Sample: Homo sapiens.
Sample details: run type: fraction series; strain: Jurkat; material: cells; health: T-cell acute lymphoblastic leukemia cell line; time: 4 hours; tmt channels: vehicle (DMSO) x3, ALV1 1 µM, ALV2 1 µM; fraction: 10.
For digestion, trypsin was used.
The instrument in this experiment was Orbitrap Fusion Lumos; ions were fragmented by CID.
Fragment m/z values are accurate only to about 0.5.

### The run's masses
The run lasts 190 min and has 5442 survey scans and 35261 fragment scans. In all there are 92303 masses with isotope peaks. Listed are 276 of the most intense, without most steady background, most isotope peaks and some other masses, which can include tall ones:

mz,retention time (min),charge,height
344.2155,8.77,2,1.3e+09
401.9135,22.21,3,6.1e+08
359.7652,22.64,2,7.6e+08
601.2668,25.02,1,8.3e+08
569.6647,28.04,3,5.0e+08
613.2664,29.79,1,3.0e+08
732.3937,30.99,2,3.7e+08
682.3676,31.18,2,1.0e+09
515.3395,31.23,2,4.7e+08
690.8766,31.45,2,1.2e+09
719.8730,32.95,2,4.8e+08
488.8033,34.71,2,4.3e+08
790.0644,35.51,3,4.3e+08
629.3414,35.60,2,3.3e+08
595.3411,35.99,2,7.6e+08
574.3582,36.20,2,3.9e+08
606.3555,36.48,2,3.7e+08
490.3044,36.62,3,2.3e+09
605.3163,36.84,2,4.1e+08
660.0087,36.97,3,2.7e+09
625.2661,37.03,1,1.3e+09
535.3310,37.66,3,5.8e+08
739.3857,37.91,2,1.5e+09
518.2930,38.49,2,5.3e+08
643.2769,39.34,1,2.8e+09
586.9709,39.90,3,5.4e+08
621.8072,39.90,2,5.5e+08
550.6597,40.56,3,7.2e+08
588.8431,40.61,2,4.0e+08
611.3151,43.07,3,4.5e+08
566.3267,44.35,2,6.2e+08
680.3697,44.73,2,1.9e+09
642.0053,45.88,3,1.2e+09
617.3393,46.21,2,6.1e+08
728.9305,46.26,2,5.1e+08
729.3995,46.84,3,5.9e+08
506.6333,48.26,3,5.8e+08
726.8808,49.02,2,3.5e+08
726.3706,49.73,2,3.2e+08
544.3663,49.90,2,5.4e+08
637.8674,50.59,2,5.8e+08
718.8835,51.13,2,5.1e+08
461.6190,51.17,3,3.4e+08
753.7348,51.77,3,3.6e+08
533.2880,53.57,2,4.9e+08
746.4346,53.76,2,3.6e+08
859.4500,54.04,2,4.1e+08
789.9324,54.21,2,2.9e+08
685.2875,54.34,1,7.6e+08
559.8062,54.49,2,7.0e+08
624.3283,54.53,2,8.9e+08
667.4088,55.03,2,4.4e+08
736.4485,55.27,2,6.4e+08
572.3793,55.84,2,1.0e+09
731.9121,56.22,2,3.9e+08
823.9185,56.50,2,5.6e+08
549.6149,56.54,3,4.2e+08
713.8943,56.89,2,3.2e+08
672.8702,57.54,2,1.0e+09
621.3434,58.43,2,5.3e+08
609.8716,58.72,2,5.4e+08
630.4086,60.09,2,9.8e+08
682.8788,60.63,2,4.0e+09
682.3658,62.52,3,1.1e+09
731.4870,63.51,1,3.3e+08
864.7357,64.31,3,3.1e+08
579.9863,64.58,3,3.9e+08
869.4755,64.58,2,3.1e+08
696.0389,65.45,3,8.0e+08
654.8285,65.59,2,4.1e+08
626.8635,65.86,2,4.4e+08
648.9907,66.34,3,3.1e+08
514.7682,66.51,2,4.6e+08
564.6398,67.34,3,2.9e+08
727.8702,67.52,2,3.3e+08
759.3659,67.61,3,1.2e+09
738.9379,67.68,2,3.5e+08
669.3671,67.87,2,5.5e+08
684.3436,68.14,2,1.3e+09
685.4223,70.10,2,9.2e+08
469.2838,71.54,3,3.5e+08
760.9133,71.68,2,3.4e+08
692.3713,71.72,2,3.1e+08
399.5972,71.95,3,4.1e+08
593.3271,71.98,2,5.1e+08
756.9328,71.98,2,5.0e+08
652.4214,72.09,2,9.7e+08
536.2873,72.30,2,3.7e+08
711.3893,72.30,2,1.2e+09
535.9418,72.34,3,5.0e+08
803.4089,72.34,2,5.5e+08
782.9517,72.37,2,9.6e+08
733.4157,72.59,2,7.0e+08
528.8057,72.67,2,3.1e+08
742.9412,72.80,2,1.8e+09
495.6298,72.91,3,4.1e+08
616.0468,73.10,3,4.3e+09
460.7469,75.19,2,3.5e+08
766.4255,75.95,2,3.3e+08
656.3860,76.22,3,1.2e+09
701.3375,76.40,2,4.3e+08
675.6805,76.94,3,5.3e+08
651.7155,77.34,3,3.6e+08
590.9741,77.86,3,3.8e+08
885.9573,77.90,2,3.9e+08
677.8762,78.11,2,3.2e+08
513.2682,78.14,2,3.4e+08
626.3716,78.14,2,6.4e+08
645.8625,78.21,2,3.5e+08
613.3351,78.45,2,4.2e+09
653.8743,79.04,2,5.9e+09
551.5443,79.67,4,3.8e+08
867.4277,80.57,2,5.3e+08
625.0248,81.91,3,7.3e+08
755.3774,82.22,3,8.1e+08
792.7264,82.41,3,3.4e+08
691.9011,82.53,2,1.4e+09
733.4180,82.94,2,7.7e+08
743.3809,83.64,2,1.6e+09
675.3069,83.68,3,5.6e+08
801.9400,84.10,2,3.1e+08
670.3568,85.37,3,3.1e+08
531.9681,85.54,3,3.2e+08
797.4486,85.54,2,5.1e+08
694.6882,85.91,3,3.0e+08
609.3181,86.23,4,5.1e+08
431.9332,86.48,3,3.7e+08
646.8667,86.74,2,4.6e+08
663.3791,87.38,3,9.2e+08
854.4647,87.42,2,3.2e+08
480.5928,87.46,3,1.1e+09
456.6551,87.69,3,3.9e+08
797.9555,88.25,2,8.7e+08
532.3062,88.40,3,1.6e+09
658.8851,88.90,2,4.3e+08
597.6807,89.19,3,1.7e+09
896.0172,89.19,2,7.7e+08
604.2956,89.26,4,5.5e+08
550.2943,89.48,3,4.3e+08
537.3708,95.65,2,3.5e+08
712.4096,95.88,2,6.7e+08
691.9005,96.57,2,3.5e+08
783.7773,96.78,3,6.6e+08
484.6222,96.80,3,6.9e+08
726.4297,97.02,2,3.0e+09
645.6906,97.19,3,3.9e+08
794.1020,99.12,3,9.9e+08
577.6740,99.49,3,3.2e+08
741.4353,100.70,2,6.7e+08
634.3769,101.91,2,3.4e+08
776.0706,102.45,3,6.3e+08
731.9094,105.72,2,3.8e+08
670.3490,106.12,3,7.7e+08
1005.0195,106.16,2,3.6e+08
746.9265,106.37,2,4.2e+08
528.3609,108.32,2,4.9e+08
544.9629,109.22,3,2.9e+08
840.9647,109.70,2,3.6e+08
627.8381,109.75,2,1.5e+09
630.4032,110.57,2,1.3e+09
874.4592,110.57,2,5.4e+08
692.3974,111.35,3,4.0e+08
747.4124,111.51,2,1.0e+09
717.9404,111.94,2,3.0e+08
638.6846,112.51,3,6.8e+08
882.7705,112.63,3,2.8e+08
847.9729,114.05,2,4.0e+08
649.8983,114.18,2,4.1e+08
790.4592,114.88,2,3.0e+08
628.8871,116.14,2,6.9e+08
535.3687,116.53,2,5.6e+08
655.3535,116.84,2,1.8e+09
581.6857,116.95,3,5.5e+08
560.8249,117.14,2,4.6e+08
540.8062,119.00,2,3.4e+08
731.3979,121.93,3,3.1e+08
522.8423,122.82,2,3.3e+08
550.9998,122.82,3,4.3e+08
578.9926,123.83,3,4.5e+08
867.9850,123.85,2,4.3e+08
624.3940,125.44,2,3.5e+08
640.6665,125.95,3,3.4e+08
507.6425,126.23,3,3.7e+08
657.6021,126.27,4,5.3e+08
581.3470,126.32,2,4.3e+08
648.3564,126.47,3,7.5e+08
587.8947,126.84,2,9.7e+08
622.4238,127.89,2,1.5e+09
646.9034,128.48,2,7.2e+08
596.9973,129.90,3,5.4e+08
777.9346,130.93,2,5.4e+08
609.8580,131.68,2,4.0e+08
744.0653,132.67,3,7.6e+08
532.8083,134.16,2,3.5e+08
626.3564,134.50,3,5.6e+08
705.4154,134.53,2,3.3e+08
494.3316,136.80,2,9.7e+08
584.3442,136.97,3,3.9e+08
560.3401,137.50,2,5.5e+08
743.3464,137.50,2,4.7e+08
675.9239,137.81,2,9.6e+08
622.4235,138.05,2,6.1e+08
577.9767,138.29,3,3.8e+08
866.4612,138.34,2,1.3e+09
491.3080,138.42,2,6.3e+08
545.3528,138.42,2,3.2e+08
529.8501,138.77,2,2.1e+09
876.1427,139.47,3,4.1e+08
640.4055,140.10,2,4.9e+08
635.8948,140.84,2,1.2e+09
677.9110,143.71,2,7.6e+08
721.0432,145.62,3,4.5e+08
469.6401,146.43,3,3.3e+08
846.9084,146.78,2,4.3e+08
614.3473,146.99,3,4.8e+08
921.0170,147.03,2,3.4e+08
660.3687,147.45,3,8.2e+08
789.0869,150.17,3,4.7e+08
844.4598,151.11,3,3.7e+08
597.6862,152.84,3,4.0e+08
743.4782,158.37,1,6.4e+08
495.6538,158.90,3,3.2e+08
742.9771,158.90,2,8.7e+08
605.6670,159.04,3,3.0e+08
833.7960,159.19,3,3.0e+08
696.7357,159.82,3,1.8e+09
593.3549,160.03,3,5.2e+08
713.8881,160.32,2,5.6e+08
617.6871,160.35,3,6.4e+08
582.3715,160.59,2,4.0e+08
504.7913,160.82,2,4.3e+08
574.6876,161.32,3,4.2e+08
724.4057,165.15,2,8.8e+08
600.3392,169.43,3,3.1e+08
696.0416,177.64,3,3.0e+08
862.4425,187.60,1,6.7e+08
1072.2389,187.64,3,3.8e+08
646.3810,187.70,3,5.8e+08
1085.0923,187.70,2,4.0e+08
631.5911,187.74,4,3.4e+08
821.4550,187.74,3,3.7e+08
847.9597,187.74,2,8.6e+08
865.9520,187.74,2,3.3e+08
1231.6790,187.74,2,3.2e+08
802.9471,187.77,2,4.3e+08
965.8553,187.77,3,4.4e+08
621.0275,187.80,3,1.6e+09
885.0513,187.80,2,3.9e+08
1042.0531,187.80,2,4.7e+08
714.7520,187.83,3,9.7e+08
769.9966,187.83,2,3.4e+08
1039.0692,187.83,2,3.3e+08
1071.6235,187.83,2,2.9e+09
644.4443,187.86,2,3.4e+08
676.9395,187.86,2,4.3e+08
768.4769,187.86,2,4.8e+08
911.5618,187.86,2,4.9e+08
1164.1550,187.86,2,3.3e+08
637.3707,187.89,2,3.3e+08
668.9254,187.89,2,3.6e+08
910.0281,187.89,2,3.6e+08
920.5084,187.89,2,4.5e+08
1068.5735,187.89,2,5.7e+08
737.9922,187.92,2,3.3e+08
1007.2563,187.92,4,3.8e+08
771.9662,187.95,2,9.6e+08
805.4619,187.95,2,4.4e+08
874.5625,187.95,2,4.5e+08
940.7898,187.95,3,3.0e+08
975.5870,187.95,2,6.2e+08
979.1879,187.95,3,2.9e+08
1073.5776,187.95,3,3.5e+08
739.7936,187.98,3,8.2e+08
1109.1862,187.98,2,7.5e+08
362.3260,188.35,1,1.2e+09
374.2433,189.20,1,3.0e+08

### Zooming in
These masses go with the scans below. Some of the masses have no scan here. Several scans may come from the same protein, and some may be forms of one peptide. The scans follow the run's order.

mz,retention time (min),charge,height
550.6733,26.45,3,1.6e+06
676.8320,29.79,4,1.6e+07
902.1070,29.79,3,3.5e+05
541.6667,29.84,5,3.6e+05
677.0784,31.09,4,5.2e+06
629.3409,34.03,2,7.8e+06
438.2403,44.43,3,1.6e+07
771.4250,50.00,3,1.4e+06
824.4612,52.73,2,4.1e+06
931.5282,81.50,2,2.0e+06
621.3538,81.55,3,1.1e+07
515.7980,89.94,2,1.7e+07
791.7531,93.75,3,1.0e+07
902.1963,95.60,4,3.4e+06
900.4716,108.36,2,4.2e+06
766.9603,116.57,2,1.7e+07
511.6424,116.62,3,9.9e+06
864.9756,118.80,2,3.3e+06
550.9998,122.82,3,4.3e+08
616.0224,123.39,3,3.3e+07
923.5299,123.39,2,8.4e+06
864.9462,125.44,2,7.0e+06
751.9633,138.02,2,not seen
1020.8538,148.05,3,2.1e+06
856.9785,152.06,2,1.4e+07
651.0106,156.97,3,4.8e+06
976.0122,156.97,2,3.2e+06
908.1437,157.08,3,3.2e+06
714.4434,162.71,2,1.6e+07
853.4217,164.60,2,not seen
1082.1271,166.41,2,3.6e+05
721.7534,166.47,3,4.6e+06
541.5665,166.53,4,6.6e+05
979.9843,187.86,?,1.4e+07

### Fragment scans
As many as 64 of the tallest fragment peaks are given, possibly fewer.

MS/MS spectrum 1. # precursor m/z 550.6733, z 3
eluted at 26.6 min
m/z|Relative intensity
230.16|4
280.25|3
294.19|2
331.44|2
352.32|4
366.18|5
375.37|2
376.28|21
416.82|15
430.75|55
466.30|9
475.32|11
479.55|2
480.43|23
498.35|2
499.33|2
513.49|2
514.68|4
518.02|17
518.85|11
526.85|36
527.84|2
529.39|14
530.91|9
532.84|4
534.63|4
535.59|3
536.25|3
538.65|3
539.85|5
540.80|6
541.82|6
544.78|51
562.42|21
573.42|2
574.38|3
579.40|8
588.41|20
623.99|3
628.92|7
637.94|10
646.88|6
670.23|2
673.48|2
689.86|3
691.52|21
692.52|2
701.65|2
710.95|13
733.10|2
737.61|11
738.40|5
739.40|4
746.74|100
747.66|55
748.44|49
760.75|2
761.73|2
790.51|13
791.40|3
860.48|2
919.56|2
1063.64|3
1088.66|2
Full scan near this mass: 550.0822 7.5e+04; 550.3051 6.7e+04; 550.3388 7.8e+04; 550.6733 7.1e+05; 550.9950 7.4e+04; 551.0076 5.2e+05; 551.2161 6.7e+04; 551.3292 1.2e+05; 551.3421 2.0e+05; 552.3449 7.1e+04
Assignment: (tmt)-K(tmt)GSEVESVK(tmt), probability 99%
Assigned peaks: 294.19 = b1^2, 376.28 = y1, 430.75 = b4^2, 475.32 = y2, 480.43 = b5^2, 562.42 = y3, 579.40 = b7-H2O^2, 588.41 = b7^2, 628.92 = b8-H2O^2, 637.94 = b8^2, 673.48 = y4-H2O, 691.52 = y4, 692.52 = y4+i, 790.51 = y5, 791.40 = y5+i, 860.48 = b4, 919.56 = y6, 1063.64 = y8, 1088.66 = b6

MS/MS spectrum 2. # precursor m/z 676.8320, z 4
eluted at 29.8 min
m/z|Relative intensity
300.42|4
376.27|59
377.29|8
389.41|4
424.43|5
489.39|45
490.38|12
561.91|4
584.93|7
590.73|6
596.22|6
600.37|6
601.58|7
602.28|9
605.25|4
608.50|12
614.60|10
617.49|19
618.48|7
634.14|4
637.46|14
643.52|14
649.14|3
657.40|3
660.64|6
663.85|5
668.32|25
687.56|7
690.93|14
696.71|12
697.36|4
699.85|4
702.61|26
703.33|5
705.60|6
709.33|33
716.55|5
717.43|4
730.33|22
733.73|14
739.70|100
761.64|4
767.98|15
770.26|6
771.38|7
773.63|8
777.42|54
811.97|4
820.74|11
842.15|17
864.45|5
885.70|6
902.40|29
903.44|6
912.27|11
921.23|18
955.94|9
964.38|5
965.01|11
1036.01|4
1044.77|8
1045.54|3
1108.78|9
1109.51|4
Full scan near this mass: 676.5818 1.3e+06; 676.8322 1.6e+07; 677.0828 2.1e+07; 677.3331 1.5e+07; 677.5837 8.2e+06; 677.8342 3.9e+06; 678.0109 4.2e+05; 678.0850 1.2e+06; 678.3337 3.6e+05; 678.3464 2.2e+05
Assignment: (tmt)-ENENGEYTEHLHSASC(cam)QIK(tmt), probability 99%
Assigned peaks: 376.27 = y1, 377.29 = y1+i, 489.39 = y2, 490.38 = y2+i, 600.37 = y3-NH3, 602.28 = b3, 614.60 = b14^3, 617.49 = y3, 618.48 = y3+i, 643.52 = b15^3, 705.60 = y10^2, 739.70 = b17^3, 773.63 = b11^2, 777.42 = y4, 820.74 = y12^2, 842.15 = b12^2, 864.45 = y5, 902.40 = b6, 903.44 = b6+i, 921.23 = b14^2, 964.38 = b15^2, 1044.77 = b16^2, 1108.78 = b17^2

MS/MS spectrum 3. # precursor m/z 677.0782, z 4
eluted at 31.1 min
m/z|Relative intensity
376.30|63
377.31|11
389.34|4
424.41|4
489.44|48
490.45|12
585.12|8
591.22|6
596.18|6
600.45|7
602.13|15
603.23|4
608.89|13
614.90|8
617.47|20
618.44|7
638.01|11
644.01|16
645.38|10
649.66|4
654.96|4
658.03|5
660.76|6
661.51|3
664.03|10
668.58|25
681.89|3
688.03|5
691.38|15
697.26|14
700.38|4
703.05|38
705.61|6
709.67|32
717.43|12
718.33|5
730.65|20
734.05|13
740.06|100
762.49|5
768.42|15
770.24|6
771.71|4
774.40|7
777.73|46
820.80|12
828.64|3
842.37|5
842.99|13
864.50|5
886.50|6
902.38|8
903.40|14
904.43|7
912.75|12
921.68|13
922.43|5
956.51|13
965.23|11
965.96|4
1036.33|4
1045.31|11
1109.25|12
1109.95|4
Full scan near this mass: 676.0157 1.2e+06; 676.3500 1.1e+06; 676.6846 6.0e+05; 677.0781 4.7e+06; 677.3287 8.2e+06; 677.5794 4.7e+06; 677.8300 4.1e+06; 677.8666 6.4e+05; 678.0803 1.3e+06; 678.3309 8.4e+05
Against scan 2, this peptide measures about 0.98 Da heavier. Recurring here: that scan's b17^2, b17^3, y1, y2, y3, y5, y10^2 and y12^2.
Assignment: (tmt)-ENEN(deam)GEYTEHLHSASC(cam)QIK(tmt), probability 75%; or (tmt)-EN(deam)ENGEYTEHLHSASC(cam)QIK(tmt), probability 20%
Assigned peaks (best match): 376.30 = y1, 377.31 = y1+i, 389.34 = y4^2, 489.44 = y2, 490.45 = y2+i, 600.45 = y3-NH3, 614.90 = b14^3, 617.47 = y3, 618.44 = y3+i, 664.03 = y15^3, 697.26 = b16^3 or y10-NH3^2, 700.38 = b4-NH3, 705.61 = y10^2, 717.43 = b4 or b10^2, 740.06 = b17^3, 774.40 = b5, 820.80 = y12^2, 842.37 = b12^2, 864.50 = y5, 903.40 = b6, 904.43 = b6+i, 921.68 = b14^2, 965.23 = b15^2, 1045.31 = b16^2, 1109.25 = b17^2

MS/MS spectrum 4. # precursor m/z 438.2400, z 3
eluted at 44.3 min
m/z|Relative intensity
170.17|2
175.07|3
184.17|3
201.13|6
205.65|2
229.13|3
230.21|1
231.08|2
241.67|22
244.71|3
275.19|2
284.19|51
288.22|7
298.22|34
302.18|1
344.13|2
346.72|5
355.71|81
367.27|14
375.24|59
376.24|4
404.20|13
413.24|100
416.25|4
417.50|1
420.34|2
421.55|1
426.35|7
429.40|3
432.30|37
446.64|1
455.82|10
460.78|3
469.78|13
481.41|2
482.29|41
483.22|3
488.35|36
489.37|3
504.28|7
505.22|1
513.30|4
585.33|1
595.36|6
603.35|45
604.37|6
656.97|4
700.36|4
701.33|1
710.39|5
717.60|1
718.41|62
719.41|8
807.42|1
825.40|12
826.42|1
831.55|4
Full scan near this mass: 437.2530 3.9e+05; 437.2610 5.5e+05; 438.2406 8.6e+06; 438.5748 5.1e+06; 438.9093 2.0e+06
Assignment: (tmt)-HDLDDLSLR, probability 99%
Assigned peaks: 175.07 = y1, 184.17 = b1^2, 241.67 = b2^2, 244.71 = y4^2, 288.22 = y2, 298.22 = b3^2, 346.72 = b4-H2O^2, 355.71 = b4^2, 367.27 = b1, 375.24 = y3, 376.24 = y3+i, 404.20 = b5-H2O^2, 413.24 = b5^2, 416.25 = y7^2, 432.30 = parent-H2O^3, 460.78 = b6-H2O^2, 469.78 = b6^2, 482.29 = b2, 483.22 = b2+i, 488.35 = y4, 489.37 = y4+i, 504.28 = b7-H2O^2, 513.30 = b7^2, 595.36 = b3, 603.35 = y5, 604.37 = y5+i, 700.36 = y6-H2O, 701.33 = y6-H2O+i, 710.39 = b4, 718.41 = y6, 719.41 = y6+i, 825.40 = b5, 826.42 = b5+i, 831.55 = y7

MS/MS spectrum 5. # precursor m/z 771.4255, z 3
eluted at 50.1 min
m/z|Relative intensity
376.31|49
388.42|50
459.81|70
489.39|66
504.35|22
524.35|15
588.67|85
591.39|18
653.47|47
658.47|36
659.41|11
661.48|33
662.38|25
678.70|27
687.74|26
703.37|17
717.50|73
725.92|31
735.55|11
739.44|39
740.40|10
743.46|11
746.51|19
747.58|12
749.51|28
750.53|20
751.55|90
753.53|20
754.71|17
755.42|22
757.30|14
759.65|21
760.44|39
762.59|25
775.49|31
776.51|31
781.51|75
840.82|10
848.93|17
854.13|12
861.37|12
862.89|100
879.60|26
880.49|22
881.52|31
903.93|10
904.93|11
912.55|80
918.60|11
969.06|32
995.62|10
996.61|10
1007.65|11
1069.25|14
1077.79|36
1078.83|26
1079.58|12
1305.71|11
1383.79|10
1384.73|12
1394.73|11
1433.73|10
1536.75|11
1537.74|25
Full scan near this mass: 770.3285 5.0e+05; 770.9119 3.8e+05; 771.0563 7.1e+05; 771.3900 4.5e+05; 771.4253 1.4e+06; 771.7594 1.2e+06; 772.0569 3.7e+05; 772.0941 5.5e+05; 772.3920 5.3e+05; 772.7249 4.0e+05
Assignment: (tmt)-EK(tmt)SDEEEQQYVIK(tmt), probability 99%
Assigned peaks: 376.31 = y1, 459.81 = b4^2, 489.39 = y2, 504.35 = y6^2, 524.35 = b5^2, 588.67 = y3 or b6^2, 653.47 = b7^2, 717.50 = b8^2, 746.51 = y10-H2O^2, 751.55 = y4, 755.42 = y10^2, 775.49 = a3, 781.51 = b9^2, 854.13 = b10-H2O^2, 862.89 = b10^2, 879.60 = y5, 912.55 = b11^2, 918.60 = b4, 969.06 = b12^2, 1007.65 = y6, 1305.71 = b7, 1394.73 = y9, 1433.73 = b8

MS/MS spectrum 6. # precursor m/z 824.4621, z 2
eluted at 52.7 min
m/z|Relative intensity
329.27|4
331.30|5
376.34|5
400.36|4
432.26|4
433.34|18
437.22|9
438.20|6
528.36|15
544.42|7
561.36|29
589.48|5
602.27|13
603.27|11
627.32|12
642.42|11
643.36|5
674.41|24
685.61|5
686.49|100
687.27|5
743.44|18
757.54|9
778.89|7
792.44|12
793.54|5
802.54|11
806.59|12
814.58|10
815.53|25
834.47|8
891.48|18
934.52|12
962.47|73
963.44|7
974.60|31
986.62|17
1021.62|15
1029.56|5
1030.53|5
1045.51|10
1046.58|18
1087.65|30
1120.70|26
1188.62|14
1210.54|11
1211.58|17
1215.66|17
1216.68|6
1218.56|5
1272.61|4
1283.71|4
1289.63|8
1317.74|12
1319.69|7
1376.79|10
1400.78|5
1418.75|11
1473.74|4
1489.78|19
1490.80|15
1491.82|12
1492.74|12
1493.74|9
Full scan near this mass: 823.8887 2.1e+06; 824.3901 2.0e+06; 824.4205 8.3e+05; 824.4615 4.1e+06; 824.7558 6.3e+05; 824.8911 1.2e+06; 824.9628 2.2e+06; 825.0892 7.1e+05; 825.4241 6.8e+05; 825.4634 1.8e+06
Assignment: (tmt)-TTEIC(cam)GAPGVGK(tmt), probability 99%
Assigned peaks: 331.30 = b1, 376.34 = y1, 432.26 = b2, 433.34 = y2, 561.36 = b3, 589.48 = y4, 674.41 = b4, 686.49 = y5, 757.54 = y6, 814.58 = y7, 815.53 = parent-H2O^2, 834.47 = b5, 891.48 = b6, 934.52 = a7, 962.47 = b7, 963.44 = b7+i, 974.60 = y8, 1087.65 = y9, 1215.66 = b10, 1272.61 = b11, 1317.74 = y11

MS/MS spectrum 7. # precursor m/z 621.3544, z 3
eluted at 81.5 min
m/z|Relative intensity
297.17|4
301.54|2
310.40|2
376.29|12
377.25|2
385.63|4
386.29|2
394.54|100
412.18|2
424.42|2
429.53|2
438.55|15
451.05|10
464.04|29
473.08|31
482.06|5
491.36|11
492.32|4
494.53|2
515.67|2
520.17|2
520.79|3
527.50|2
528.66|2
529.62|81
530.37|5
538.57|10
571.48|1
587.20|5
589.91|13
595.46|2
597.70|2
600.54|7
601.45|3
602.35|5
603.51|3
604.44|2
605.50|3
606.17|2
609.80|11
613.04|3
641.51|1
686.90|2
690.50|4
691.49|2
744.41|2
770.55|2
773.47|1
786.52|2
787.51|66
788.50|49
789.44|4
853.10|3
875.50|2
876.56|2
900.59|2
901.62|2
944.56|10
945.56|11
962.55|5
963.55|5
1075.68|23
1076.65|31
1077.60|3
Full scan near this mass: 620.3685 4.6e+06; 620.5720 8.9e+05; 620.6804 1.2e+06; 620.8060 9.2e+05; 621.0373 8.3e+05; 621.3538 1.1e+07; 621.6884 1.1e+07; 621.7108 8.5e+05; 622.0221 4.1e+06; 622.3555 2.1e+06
Assignment: (tmt)-ALINM(ox)SSLPAQDK(tmt), probability 99%
Assigned peaks: 376.29 = y1, 377.25 = y1+i, 386.29 = a2, 394.54 = y5^2, 438.55 = b6^2, 451.05 = y6^2, 473.08 = b7-H2O^2, 491.36 = y2, 492.32 = y2+i, 527.50 = b3, 529.62 = b8-H2O^2, 538.57 = b8^2, 690.50 = y4, 691.49 = y4+i, 787.51 = y5, 875.50 = b6, 900.59 = y6, 944.56 = b7-H2O, 945.56 = b7-NH3, 962.55 = b7, 1075.68 = b8

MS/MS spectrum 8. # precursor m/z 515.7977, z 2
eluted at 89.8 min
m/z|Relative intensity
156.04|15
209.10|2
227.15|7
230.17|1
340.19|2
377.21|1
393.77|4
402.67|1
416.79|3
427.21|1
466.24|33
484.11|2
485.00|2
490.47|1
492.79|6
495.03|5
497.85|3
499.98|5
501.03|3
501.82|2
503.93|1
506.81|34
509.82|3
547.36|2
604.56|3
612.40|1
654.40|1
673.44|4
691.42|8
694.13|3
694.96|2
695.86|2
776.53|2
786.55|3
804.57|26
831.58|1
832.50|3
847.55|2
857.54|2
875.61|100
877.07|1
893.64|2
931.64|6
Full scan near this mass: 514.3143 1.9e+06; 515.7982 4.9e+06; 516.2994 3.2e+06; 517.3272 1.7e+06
Assignment: (tmt)-FGLGSLAH, probability 99%
Assigned peaks: 156.04 = y1, 209.10 = y2-H2O, 227.15 = y2, 466.24 = y5-H2O, 506.81 = parent-H2O^2, 547.36 = b3, 604.56 = b4, 673.44 = b5-H2O, 691.42 = b5, 786.55 = b6-H2O, 804.57 = b6, 875.61 = b7

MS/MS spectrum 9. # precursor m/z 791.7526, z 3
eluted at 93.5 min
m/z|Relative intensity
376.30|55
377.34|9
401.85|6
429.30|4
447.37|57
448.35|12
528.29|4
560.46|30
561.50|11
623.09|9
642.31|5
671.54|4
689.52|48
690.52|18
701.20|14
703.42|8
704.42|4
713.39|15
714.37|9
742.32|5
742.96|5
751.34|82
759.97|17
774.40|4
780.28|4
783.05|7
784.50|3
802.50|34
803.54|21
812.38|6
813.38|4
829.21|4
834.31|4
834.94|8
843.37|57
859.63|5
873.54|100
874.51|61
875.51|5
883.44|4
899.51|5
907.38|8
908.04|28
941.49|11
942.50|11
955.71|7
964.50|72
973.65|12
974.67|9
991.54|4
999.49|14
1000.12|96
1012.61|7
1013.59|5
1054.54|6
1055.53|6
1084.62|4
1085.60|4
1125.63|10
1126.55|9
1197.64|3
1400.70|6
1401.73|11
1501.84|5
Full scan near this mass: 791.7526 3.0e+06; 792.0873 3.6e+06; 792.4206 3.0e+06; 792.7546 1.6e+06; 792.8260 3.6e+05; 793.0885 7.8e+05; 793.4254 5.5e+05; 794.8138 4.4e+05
Assignment: (tmt)-C(cam)QANVAPNC(cam)GVNAVELAK(tmt), probability 99%
Assigned peaks: 376.30 = y1, 377.34 = y1+i, 429.30 = y2-H2O, 447.37 = y2, 448.35 = y2+i, 560.46 = y3, 561.50 = y3+i, 623.09 = b9^2, 642.31 = b10-H2O^2, 671.54 = y4-H2O, 689.52 = y4, 690.52 = y4+i, 701.20 = b11^2, 703.42 = b4, 704.42 = b4+i, 751.34 = y12^2, 802.50 = b5, 803.54 = b5+i, 843.37 = b14^2, 859.63 = y6, 873.54 = b6, 874.51 = b6+i, 973.65 = y7, 974.67 = y7+i, 999.49 = b17^2, 1084.62 = b8, 1400.70 = b11

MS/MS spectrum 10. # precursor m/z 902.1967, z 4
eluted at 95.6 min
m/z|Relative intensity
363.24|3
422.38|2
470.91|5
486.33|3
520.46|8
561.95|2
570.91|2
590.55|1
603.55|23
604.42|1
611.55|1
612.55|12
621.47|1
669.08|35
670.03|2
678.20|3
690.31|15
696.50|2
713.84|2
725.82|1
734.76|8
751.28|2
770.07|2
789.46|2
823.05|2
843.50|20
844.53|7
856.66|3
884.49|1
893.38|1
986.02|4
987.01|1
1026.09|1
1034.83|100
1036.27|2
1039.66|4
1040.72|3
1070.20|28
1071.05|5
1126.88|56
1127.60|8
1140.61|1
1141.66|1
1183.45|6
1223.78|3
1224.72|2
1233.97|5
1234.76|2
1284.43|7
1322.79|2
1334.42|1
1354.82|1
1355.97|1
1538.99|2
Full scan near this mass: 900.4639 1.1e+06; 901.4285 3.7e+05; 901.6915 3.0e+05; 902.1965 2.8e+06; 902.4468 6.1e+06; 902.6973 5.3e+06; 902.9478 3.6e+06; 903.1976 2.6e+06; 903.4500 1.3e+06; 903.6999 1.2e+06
Assignment: (tmt)-QAGPPYPVTTIIAPPGHTGVAC(cam)SC(cam)HQC(cam)LSGSR, probability 90%
Assigned peaks: 422.38 = b6^2, 470.91 = b7^2, 486.33 = b3, 520.46 = b8^2, 612.55 = b10-H2O^2, 669.08 = b11-H2O^2, 690.31 = y19^3, 713.84 = y20^3, 734.76 = b12^2, 823.05 = y23^3, 843.50 = b6, 844.53 = b6+i, 856.66 = y24^3, 986.02 = y18^2, 1034.83 = y19^2, 1039.66 = b8, 1040.72 = b8+i, 1070.20 = y20^2, 1126.88 = y21^2, 1183.45 = y22^2, 1223.78 = b10-H2O, 1224.72 = b10-H2O+i, 1233.97 = y23^2, 1284.43 = y24^2, 1538.99 = b13

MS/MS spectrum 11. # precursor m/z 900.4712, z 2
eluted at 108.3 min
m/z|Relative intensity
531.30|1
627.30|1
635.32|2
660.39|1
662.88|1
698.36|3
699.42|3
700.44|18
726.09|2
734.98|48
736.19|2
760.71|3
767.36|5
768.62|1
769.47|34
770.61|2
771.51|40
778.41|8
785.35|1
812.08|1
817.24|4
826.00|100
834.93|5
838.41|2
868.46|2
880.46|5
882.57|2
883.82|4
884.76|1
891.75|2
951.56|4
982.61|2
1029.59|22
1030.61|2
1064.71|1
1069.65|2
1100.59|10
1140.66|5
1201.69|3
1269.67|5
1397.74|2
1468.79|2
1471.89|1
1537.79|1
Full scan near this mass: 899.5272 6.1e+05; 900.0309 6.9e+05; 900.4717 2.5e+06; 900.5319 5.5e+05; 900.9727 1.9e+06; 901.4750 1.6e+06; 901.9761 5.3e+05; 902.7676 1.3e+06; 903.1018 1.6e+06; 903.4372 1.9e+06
Assignment: (tmt)-NQDLAPNSAEQASIL, probability 99%
Assigned peaks: 660.39 = y6, 700.44 = b4, 771.51 = b5, 982.61 = b7, 1029.59 = y10, 1030.61 = y10+i, 1069.65 = b8, 1100.59 = y11, 1140.66 = b9, 1269.67 = b10, 1397.74 = b11, 1468.79 = b12, 1537.79 = b13-H2O

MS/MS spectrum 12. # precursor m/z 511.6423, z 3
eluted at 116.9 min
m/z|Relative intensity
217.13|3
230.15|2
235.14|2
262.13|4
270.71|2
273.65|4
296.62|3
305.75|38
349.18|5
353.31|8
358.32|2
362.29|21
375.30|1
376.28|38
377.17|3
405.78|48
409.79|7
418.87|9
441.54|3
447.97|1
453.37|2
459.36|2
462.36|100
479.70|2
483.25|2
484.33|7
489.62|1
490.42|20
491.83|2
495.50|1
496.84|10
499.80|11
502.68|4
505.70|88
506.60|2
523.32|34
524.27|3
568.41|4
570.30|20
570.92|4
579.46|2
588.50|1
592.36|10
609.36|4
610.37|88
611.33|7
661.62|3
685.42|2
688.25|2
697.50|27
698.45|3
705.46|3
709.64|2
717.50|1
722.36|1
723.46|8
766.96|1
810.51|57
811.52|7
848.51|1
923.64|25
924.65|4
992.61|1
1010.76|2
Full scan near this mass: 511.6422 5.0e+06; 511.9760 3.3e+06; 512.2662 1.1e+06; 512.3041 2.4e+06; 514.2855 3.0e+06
Assignment: (tmt)-QPIELLSM(ox)K(tmt), probability 99%
Assigned peaks: 262.13 = y2^2, 305.75 = y3^2, 349.18 = b4^2, 353.31 = y4-H2O^2, 362.29 = y4^2, 376.28 = y1, 377.17 = y1+i, 405.78 = b5^2, 409.79 = y5-H2O^2, 418.87 = y5^2, 462.36 = b6^2, 483.25 = y6^2, 496.84 = b7-H2O^2, 523.32 = y2, 524.27 = y2+i, 568.41 = b3, 570.30 = b8-H2O^2, 592.36 = y3-H2O, 610.37 = y3, 611.33 = y3+i, 697.50 = b4, 698.45 = b4+i, 705.46 = y4-H2O, 723.46 = y4, 810.51 = b5, 811.52 = b5+i, 923.64 = b6, 924.65 = b6+i

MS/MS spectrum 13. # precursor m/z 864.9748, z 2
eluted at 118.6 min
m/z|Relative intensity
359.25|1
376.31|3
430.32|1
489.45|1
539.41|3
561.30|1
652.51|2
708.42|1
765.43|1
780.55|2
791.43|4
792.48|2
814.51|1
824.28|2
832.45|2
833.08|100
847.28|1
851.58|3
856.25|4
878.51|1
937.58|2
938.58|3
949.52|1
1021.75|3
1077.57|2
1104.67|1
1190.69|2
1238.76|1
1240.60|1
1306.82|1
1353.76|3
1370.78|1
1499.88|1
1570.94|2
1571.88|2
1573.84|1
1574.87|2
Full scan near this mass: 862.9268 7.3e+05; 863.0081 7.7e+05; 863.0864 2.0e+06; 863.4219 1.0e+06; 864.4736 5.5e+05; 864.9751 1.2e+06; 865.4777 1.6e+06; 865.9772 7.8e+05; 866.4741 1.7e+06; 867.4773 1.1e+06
Assignment: (tmt)-EAMM(ox)GLAQIYK(tmt), probability 55%; or (tmt)-EAMM(ox)GLAQLYK(tmt), probability 40%
Assigned peaks (best match): 376.31 = y1, 430.32 = b2, 539.41 = y2, 652.51 = y3, 708.42 = b4, 765.43 = b5, 780.55 = y4, 851.58 = y5, 856.25 = parent-H2O^2, 878.51 = b6, 949.52 = b7, 1021.75 = y7, 1077.57 = b8, 1190.69 = b9

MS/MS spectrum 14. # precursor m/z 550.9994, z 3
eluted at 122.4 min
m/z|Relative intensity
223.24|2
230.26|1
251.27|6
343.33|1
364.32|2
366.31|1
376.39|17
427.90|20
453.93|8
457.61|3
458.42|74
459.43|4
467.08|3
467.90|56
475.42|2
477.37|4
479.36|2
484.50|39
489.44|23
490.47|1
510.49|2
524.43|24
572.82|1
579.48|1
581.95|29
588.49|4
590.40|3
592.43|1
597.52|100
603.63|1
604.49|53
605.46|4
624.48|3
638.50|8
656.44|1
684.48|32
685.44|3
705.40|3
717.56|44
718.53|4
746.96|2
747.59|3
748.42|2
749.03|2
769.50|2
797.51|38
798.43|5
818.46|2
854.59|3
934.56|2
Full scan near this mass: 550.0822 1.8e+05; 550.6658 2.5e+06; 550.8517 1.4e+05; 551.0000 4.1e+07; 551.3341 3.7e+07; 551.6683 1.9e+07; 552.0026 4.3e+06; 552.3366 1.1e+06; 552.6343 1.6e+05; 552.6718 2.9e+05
Assignment: (tmt)-LDPELHLDIK(tmt), probability 99%
Assigned peaks: 376.39 = y1, 427.90 = y5^2, 458.42 = b2, 459.43 = b2+i, 467.90 = b6^2, 484.50 = y6^2, 489.44 = y2, 490.47 = y2+i, 524.43 = b7^2, 581.95 = b8^2, 588.49 = y8-H2O^2, 597.52 = y8^2, 604.49 = y3, 605.46 = y3+i, 638.50 = b9^2, 684.48 = b4, 685.44 = b4+i, 717.56 = y4, 718.53 = y4+i, 797.51 = b5, 798.43 = b5+i, 854.59 = y5, 934.56 = b6

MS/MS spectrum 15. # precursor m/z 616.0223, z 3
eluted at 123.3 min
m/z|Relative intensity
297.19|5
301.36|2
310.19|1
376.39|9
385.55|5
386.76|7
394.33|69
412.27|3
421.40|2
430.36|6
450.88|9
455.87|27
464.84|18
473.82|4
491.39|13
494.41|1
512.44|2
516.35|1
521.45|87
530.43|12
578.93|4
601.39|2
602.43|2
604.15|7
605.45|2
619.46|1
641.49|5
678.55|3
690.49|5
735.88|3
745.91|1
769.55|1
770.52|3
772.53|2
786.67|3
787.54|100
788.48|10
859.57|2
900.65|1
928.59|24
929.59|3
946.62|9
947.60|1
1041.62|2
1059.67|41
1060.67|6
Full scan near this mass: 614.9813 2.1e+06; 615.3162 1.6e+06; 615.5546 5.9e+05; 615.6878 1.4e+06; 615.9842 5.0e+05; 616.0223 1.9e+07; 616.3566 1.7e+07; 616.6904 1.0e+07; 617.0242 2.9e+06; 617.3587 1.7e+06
Against scan 7, this peptide measures about 16.00 Da lighter. The peaks in common include scan 7's y1, y2, y4, y5, y5^2, y6 and y6^2. Shifted by that mass, divided by the ion's charge: that scan's b6 to 859.57, b6^2 to 430.36, b7 to 946.62, b8 to 1059.67, b8^2 to 530.43.
Assignment: (tmt)-ALINMSSLPAQDK(tmt), probability 99%
Assigned peaks: 376.39 = y1, 394.33 = y5^2, 430.36 = b6^2, 450.88 = y6^2, 464.84 = b7-H2O^2, 473.82 = b7^2, 491.39 = y2, 521.45 = b8-H2O^2, 530.43 = b8^2, 578.93 = b9^2, 602.43 = y3-NH3, 619.46 = y3, 641.49 = b4, 678.55 = b11^2, 690.49 = y4, 735.88 = b12^2, 770.52 = y5-NH3, 772.53 = b5, 787.54 = y5, 788.48 = y5+i, 859.57 = b6, 900.65 = y6, 928.59 = b7-H2O, 946.62 = b7, 947.60 = b7+i, 1041.62 = b8-H2O, 1059.67 = b8, 1060.67 = b8+i

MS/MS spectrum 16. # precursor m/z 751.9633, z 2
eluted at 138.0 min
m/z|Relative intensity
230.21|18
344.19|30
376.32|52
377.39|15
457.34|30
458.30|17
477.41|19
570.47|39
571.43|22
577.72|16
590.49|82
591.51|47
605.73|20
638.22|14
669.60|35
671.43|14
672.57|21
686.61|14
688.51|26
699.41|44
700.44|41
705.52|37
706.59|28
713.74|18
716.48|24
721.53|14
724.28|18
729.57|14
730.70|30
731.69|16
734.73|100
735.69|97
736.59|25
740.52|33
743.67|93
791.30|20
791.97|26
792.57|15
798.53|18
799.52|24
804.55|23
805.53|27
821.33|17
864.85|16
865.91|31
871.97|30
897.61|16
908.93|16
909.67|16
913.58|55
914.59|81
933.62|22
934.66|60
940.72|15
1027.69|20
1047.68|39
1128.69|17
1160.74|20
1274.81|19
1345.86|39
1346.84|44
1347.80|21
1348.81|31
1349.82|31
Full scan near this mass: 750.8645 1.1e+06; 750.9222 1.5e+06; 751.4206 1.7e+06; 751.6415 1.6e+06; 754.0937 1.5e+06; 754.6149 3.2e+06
Assignment: (tmt)-NLLQ(deam)VDLTK(tmt), probability 90%; or (tmt)-N(deam)LLQVDLTK(tmt), probability 10%
Assigned peaks (best match): 344.19 = b1, 376.32 = y1, 377.39 = y1+i, 457.34 = b2, 477.41 = y2, 570.47 = b3, 590.49 = y3, 671.43 = a4, 699.41 = b4, 705.52 = y4, 798.53 = b5, 804.55 = y5, 913.58 = b6, 933.62 = y6

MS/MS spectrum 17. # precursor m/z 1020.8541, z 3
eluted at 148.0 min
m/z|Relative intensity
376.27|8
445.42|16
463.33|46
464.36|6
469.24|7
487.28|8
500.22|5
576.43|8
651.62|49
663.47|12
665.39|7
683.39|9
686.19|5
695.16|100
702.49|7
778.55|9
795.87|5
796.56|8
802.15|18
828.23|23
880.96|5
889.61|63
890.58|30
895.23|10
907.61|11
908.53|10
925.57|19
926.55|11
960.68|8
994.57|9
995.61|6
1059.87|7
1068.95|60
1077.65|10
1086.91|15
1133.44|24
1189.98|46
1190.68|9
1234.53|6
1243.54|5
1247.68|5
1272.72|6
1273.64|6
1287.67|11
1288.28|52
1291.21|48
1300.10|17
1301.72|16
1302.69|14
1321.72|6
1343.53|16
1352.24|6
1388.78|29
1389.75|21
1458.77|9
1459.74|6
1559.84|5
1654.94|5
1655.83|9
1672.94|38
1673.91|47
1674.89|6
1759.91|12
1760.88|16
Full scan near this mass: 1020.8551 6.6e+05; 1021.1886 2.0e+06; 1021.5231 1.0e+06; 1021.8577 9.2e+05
Assignment: SLGTGAPVIESPYGETISPEDAPESISK(tmt), probability 99%
Assigned peaks: 376.27 = y1, 445.42 = y6^2 or y2-H2O, 463.33 = y2, 464.36 = y2+i, 469.24 = b6-H2O, 487.28 = b6, 576.43 = y3, 651.62 = y10^2, 663.47 = y4, 683.39 = b8, 695.16 = y11^2, 778.55 = b9-H2O, 796.56 = b9, 802.15 = y13^2, 828.23 = b17-H2O^2, 889.61 = y6, 890.58 = y6+i, 895.23 = y15^2, 907.61 = b10-H2O, 925.57 = b10, 926.55 = b10+i, 960.68 = y7, 994.57 = b11-H2O, 995.61 = b11-H2O+i, 1068.95 = y18^2, 1077.65 = b22-H2O^2, 1086.91 = b22^2, 1133.44 = y19^2, 1189.98 = y20^2, 1190.68 = b24-H2O^2, 1272.72 = b13, 1273.64 = b13+i, 1287.67 = y22^2, 1300.10 = b26^2, 1301.72 = y10, 1302.69 = y10+i, 1388.78 = y11, 1389.75 = y11+i, 1458.77 = b15, 1459.74 = b15+i, 1559.84 = b16, 1654.94 = b17-H2O, 1672.94 = b17, 1673.91 = b17+i, 1759.91 = b18, 1760.88 = b18+i

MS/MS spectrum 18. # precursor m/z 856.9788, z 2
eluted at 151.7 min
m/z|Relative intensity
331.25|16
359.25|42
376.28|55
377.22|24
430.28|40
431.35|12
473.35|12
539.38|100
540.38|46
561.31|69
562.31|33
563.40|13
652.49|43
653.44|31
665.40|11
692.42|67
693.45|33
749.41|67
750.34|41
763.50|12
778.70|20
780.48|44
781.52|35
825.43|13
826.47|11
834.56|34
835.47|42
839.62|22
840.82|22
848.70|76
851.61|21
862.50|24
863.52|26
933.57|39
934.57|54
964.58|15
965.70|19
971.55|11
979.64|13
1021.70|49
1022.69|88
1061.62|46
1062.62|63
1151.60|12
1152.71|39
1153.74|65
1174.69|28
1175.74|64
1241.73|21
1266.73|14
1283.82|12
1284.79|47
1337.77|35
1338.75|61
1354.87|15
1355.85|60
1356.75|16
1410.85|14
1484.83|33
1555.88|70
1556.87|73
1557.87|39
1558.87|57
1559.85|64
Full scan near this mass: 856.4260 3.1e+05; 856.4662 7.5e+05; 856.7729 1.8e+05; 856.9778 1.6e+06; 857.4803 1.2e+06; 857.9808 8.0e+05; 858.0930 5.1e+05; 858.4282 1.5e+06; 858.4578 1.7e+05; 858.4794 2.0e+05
Assignment: (tmt)-EAMMGLAQIYK(tmt), probability 60%; or (tmt)-EAMMGLAQLYK(tmt), probability 40%
Assigned peaks (best match): 331.25 = a1, 359.25 = b1, 376.28 = y1, 430.28 = b2, 431.35 = b2+i, 539.38 = y2, 540.38 = y2+i, 561.31 = b3, 562.31 = b3+i, 652.49 = y3, 692.42 = b4, 693.45 = b4+i, 749.41 = b5, 750.34 = b5+i, 763.50 = y4-NH3, 780.48 = y4, 851.61 = y5, 862.50 = b6, 933.57 = b7, 964.58 = y6, 1021.70 = y7, 1061.62 = b8, 1152.71 = y8, 1174.69 = b9, 1266.73 = y9-NH3, 1283.82 = y9, 1337.77 = b10, 1354.87 = y10

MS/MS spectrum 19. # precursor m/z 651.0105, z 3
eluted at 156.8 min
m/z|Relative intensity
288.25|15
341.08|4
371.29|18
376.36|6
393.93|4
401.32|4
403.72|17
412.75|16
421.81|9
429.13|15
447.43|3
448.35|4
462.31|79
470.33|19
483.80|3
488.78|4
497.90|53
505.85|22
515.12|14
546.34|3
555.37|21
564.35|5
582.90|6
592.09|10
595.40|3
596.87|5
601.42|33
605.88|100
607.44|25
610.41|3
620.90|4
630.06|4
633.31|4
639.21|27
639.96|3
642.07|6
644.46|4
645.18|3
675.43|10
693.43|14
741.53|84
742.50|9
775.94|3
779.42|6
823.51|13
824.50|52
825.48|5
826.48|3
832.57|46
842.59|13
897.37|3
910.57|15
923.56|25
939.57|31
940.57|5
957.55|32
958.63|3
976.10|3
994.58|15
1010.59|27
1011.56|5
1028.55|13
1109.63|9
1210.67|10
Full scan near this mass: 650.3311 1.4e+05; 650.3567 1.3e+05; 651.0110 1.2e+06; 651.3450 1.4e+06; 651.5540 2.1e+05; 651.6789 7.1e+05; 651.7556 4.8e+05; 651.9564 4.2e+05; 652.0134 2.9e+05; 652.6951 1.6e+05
Assignment: (tmt)-QSFTMVADTPENLRL, probability 99%
Assigned peaks: 288.25 = y2, 371.29 = y6^2, 401.32 = y3, 412.75 = y7-H2O^2 or b5^2, 421.81 = y7^2, 462.31 = b6^2, 470.33 = y8-H2O^2, 488.78 = b7-H2O^2, 497.90 = b7^2, 505.85 = y9-H2O^2, 515.12 = y9^2, 546.34 = b8-H2O^2, 555.37 = b8^2 or y10-H2O^2, 596.87 = b9-H2O^2, 605.88 = b9^2, 620.90 = y11-H2O^2, 630.06 = y11^2, 644.46 = y5, 675.43 = b4-H2O, 693.43 = b4, 741.53 = y6, 742.50 = y6+i, 775.94 = b12^2, 823.51 = b13-H2O^2, 824.50 = b5, 832.57 = b13^2, 842.59 = y7, 910.57 = b14^2, 923.56 = b6, 957.55 = y8, 958.63 = y8+i, 994.58 = b7, 1010.59 = y9-H2O, 1028.55 = y9, 1109.63 = b8, 1210.67 = b9

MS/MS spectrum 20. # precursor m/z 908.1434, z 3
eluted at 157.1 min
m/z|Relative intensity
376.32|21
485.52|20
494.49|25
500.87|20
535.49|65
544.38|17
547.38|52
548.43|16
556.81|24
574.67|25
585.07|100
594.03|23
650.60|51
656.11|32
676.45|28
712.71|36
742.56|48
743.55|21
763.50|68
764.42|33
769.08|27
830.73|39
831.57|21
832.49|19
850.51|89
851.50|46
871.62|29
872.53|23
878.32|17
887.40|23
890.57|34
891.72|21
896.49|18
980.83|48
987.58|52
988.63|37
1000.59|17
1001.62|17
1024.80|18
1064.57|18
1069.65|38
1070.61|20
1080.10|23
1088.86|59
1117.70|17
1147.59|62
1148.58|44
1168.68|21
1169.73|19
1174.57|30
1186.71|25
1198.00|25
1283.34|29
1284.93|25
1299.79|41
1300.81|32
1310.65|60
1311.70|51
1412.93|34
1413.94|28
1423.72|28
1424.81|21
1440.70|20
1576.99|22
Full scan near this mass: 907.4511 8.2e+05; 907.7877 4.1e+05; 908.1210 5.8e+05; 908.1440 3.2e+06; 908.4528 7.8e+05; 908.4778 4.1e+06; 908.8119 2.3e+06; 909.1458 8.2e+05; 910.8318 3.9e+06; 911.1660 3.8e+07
Assignment: (tmt)-VINSVEESVLLYC(cam)HSSEGNK(tmt), probability 99%
Assigned peaks: 376.32 = y1, 494.49 = y7^2, 500.87 = b7^2, 544.38 = b8^2, 547.38 = y3, 548.43 = y3+i, 594.03 = b9^2, 650.60 = b10^2, 656.11 = y9^2, 676.45 = y4, 712.71 = y10^2, 742.56 = b5, 743.55 = b5+i, 763.50 = y5, 764.42 = y5+i, 769.08 = y11^2, 850.51 = y6, 851.50 = y6+i, 871.62 = b6, 980.83 = b15^2, 987.58 = y7, 988.63 = y7+i, 1000.59 = b7, 1069.65 = b8-H2O, 1088.86 = b17^2, 1147.59 = y8, 1148.58 = y8+i, 1168.68 = b9-H2O, 1174.57 = b19^2, 1186.71 = b9, 1198.00 = y19^2, 1299.79 = b10, 1300.81 = b10+i, 1310.65 = y9, 1311.70 = y9+i, 1412.93 = b11, 1413.94 = b11+i, 1423.72 = y10, 1424.81 = y10+i

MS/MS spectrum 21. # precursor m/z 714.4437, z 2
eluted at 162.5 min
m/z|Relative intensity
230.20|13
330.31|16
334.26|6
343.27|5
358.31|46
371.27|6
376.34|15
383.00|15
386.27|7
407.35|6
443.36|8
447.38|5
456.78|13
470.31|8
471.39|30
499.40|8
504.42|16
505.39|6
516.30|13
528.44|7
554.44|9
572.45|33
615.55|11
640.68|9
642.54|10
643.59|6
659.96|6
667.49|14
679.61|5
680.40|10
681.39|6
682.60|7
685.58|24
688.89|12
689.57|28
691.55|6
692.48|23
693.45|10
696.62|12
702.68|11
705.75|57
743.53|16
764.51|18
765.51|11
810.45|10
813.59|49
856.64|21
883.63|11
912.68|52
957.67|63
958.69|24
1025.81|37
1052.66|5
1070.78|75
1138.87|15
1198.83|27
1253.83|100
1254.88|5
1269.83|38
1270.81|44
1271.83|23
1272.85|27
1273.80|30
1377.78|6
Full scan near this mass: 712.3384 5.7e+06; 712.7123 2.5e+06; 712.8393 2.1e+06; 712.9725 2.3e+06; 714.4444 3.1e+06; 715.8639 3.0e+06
Assignment: (tmt)-QLTIQVLLDR, probability 99%
Assigned peaks: 330.31 = a1, 358.31 = b1, 386.27 = y3-NH3, 443.36 = a2, 471.39 = b2, 499.40 = y4-NH3, 516.30 = y4, 554.44 = b3-H2O, 572.45 = b3, 615.55 = y5, 667.49 = b4-H2O, 685.58 = b4, 705.75 = parent-H2O^2, 743.53 = y6, 813.59 = b5, 856.64 = y7, 912.68 = b6, 957.67 = y8, 958.69 = y8+i, 1025.81 = b7, 1052.66 = y9-H2O, 1070.78 = y9, 1138.87 = b8, 1253.83 = b9, 1254.88 = b9+i

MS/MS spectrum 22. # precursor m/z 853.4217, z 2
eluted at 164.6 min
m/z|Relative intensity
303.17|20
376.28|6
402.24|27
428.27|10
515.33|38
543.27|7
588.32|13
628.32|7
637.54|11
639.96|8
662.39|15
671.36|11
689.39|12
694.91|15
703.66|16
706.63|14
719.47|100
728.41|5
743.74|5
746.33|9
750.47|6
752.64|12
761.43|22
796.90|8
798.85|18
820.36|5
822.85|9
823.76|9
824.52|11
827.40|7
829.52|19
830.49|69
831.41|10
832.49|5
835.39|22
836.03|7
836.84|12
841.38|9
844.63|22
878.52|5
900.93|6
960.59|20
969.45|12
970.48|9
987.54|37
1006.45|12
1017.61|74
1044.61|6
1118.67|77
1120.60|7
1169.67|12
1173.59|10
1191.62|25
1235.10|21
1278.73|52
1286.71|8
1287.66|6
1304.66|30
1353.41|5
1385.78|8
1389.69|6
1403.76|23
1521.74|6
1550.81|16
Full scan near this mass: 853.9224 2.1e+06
Assignment: (tmt)-DLGGFDEDAEPRR, probability 85%
Assigned peaks: 428.27 = y3, 515.33 = b3, 628.32 = y5, 719.47 = b5, 844.63 = parent-H2O^2, 969.45 = y8-H2O, 987.54 = y8, 1173.59 = y10-H2O, 1191.62 = y10, 1278.73 = b10

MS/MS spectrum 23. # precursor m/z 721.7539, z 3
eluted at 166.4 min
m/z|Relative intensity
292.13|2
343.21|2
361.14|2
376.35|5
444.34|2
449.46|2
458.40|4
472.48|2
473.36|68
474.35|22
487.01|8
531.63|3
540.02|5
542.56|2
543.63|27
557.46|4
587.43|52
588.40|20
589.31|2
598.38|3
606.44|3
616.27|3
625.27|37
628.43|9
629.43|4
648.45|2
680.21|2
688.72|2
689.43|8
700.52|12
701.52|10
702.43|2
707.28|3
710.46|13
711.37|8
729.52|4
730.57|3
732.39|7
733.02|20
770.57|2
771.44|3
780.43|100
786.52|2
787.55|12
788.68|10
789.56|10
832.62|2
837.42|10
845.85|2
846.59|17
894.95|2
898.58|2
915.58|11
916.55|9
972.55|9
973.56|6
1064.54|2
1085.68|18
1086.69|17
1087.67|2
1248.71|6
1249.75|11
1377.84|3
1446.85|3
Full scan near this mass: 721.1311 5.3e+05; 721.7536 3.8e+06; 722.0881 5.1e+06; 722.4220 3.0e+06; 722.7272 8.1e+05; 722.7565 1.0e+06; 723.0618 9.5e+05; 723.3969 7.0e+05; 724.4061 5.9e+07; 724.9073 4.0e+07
Assignment: (tmt)-ITLATGEGLYQSINPK(tmt), probability 99%
Assigned peaks: 343.21 = b1, 376.35 = y1, 444.34 = b2, 473.36 = y2, 474.35 = y2+i, 487.01 = b8^2, 540.02 = y7^2, 543.63 = b9^2, 557.46 = b3, 587.43 = y3, 588.40 = y3+i, 625.27 = y9^2 or b10^2, 628.43 = b4, 629.43 = b4+i, 700.52 = y4, 729.52 = b5, 732.39 = b12^2, 770.57 = y5-NH3, 780.43 = b13-H2O^2, 786.52 = b6, 787.55 = y5, 915.58 = y6 or b7, 972.55 = b8, 973.56 = b8+i, 1085.68 = b9, 1377.84 = y10

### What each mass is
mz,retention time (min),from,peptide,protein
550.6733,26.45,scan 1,(tmt)-K(tmt)GSEVESVK(tmt),PRKACB
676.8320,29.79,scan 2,(tmt)-ENENGEYTEHLHSASC(cam)QIK(tmt),TFCP2
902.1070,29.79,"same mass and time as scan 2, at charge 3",(tmt)-ENENGEYTEHLHSASC(cam)QIK(tmt),TFCP2
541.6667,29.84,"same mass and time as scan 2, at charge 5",(tmt)-ENENGEYTEHLHSASC(cam)QIK(tmt),TFCP2
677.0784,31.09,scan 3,(tmt)-ENEN(deam)GEYTEHLHSASC(cam)QIK(tmt) (site uncertain),TFCP2
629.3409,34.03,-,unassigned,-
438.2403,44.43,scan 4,(tmt)-HDLDDLSLR,RAD51C
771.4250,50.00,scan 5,(tmt)-EK(tmt)SDEEEQQYVIK(tmt),ZNF451
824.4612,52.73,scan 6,(tmt)-TTEIC(cam)GAPGVGK(tmt),RAD51C
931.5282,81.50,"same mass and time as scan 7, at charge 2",(tmt)-ALINM(ox)SSLPAQDK(tmt),NCBP3
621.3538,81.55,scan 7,(tmt)-ALINM(ox)SSLPAQDK(tmt),NCBP3
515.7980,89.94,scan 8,(tmt)-FGLGSLAH,DTX2
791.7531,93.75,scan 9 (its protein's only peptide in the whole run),(tmt)-C(cam)QANVAPNC(cam)GVNAVELAK(tmt),PRKCH (rests on one peptide)
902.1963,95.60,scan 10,(tmt)-QAGPPYPVTTIIAPPGHTGVAC(cam)SC(cam)HQC(cam)LSGSR,DTX2
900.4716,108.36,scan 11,(tmt)-NQDLAPNSAEQASIL,ILF2
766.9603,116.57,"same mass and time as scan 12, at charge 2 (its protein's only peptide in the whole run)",(tmt)-QPIELLSM(ox)K(tmt),BCAS2 (rests on one peptide)
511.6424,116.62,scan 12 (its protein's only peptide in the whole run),(tmt)-QPIELLSM(ox)K(tmt),BCAS2 (rests on one peptide)
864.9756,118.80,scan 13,(tmt)-EAMM(ox)GLAQIYK(tmt) (I or L uncertain),PDS5B (or a close relative)
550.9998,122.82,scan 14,(tmt)-LDPELHLDIK(tmt),ILF2
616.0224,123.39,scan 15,(tmt)-ALINMSSLPAQDK(tmt),NCBP3
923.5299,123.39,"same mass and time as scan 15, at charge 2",(tmt)-ALINMSSLPAQDK(tmt),NCBP3
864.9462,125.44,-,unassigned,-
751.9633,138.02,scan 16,(tmt)-NLLQ(deam)VDLTK(tmt) (site uncertain),PRKACB (or a close relative)
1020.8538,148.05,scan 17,SLGTGAPVIESPYGETISPEDAPESISK(tmt),CSTF2
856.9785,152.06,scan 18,(tmt)-EAMMGLAQIYK(tmt) (I or L uncertain),PDS5B (or a close relative)
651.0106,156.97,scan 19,(tmt)-QSFTMVADTPENLRL,LASP1
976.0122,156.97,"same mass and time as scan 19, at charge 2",(tmt)-QSFTMVADTPENLRL,LASP1
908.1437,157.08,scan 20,(tmt)-VINSVEESVLLYC(cam)HSSEGNK(tmt),ZNF451
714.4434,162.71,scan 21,(tmt)-QLTIQVLLDR,VPS16
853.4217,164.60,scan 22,(tmt)-DLGGFDEDAEPRR,SDF4
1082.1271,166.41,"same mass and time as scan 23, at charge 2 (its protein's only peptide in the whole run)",(tmt)-ITLATGEGLYQSINPK(tmt),RFESD (rests on one peptide)
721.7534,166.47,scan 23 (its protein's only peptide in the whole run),(tmt)-ITLATGEGLYQSINPK(tmt),RFESD (rests on one peptide)
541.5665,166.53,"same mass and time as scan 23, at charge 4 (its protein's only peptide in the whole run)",(tmt)-ITLATGEGLYQSINPK(tmt),RFESD (rests on one peptide)
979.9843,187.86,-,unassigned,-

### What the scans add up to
- Scans 1 and 16: 2 peptides of cAMP-dependent protein kinase catalytic subunit beta (PRKACB, P22694). These scans cover residues 9-17 and 272-280 of its 351 residues. 1 of the peptides could also come from a close relative.
- Scans 4 and 6: 2 peptides of DNA repair protein RAD51 homolog 3 (RAD51C, O43502). These scans cover residues 120-131 and 250-258 of its 376 residues.
- Scans 5 and 20: 2 peptides of E3 SUMO-protein ligase ZNF451 (ZNF451, Q9Y4E5). These scans cover residues 390-409 and 778-790 of its 1061 residues.
- Scans 8 and 10: 2 peptides of Probable E3 ubiquitin-protein ligase DTX2 (DTX2, Q86UW9). These scans cover residues 54-61 and 175-206 of its 622 residues.
- Scans 11 and 14: 2 peptides of Interleukin enhancer-binding factor 2 (ILF2, Q12905). These scans cover residues 61-75 and 187-196 of its 390 residues.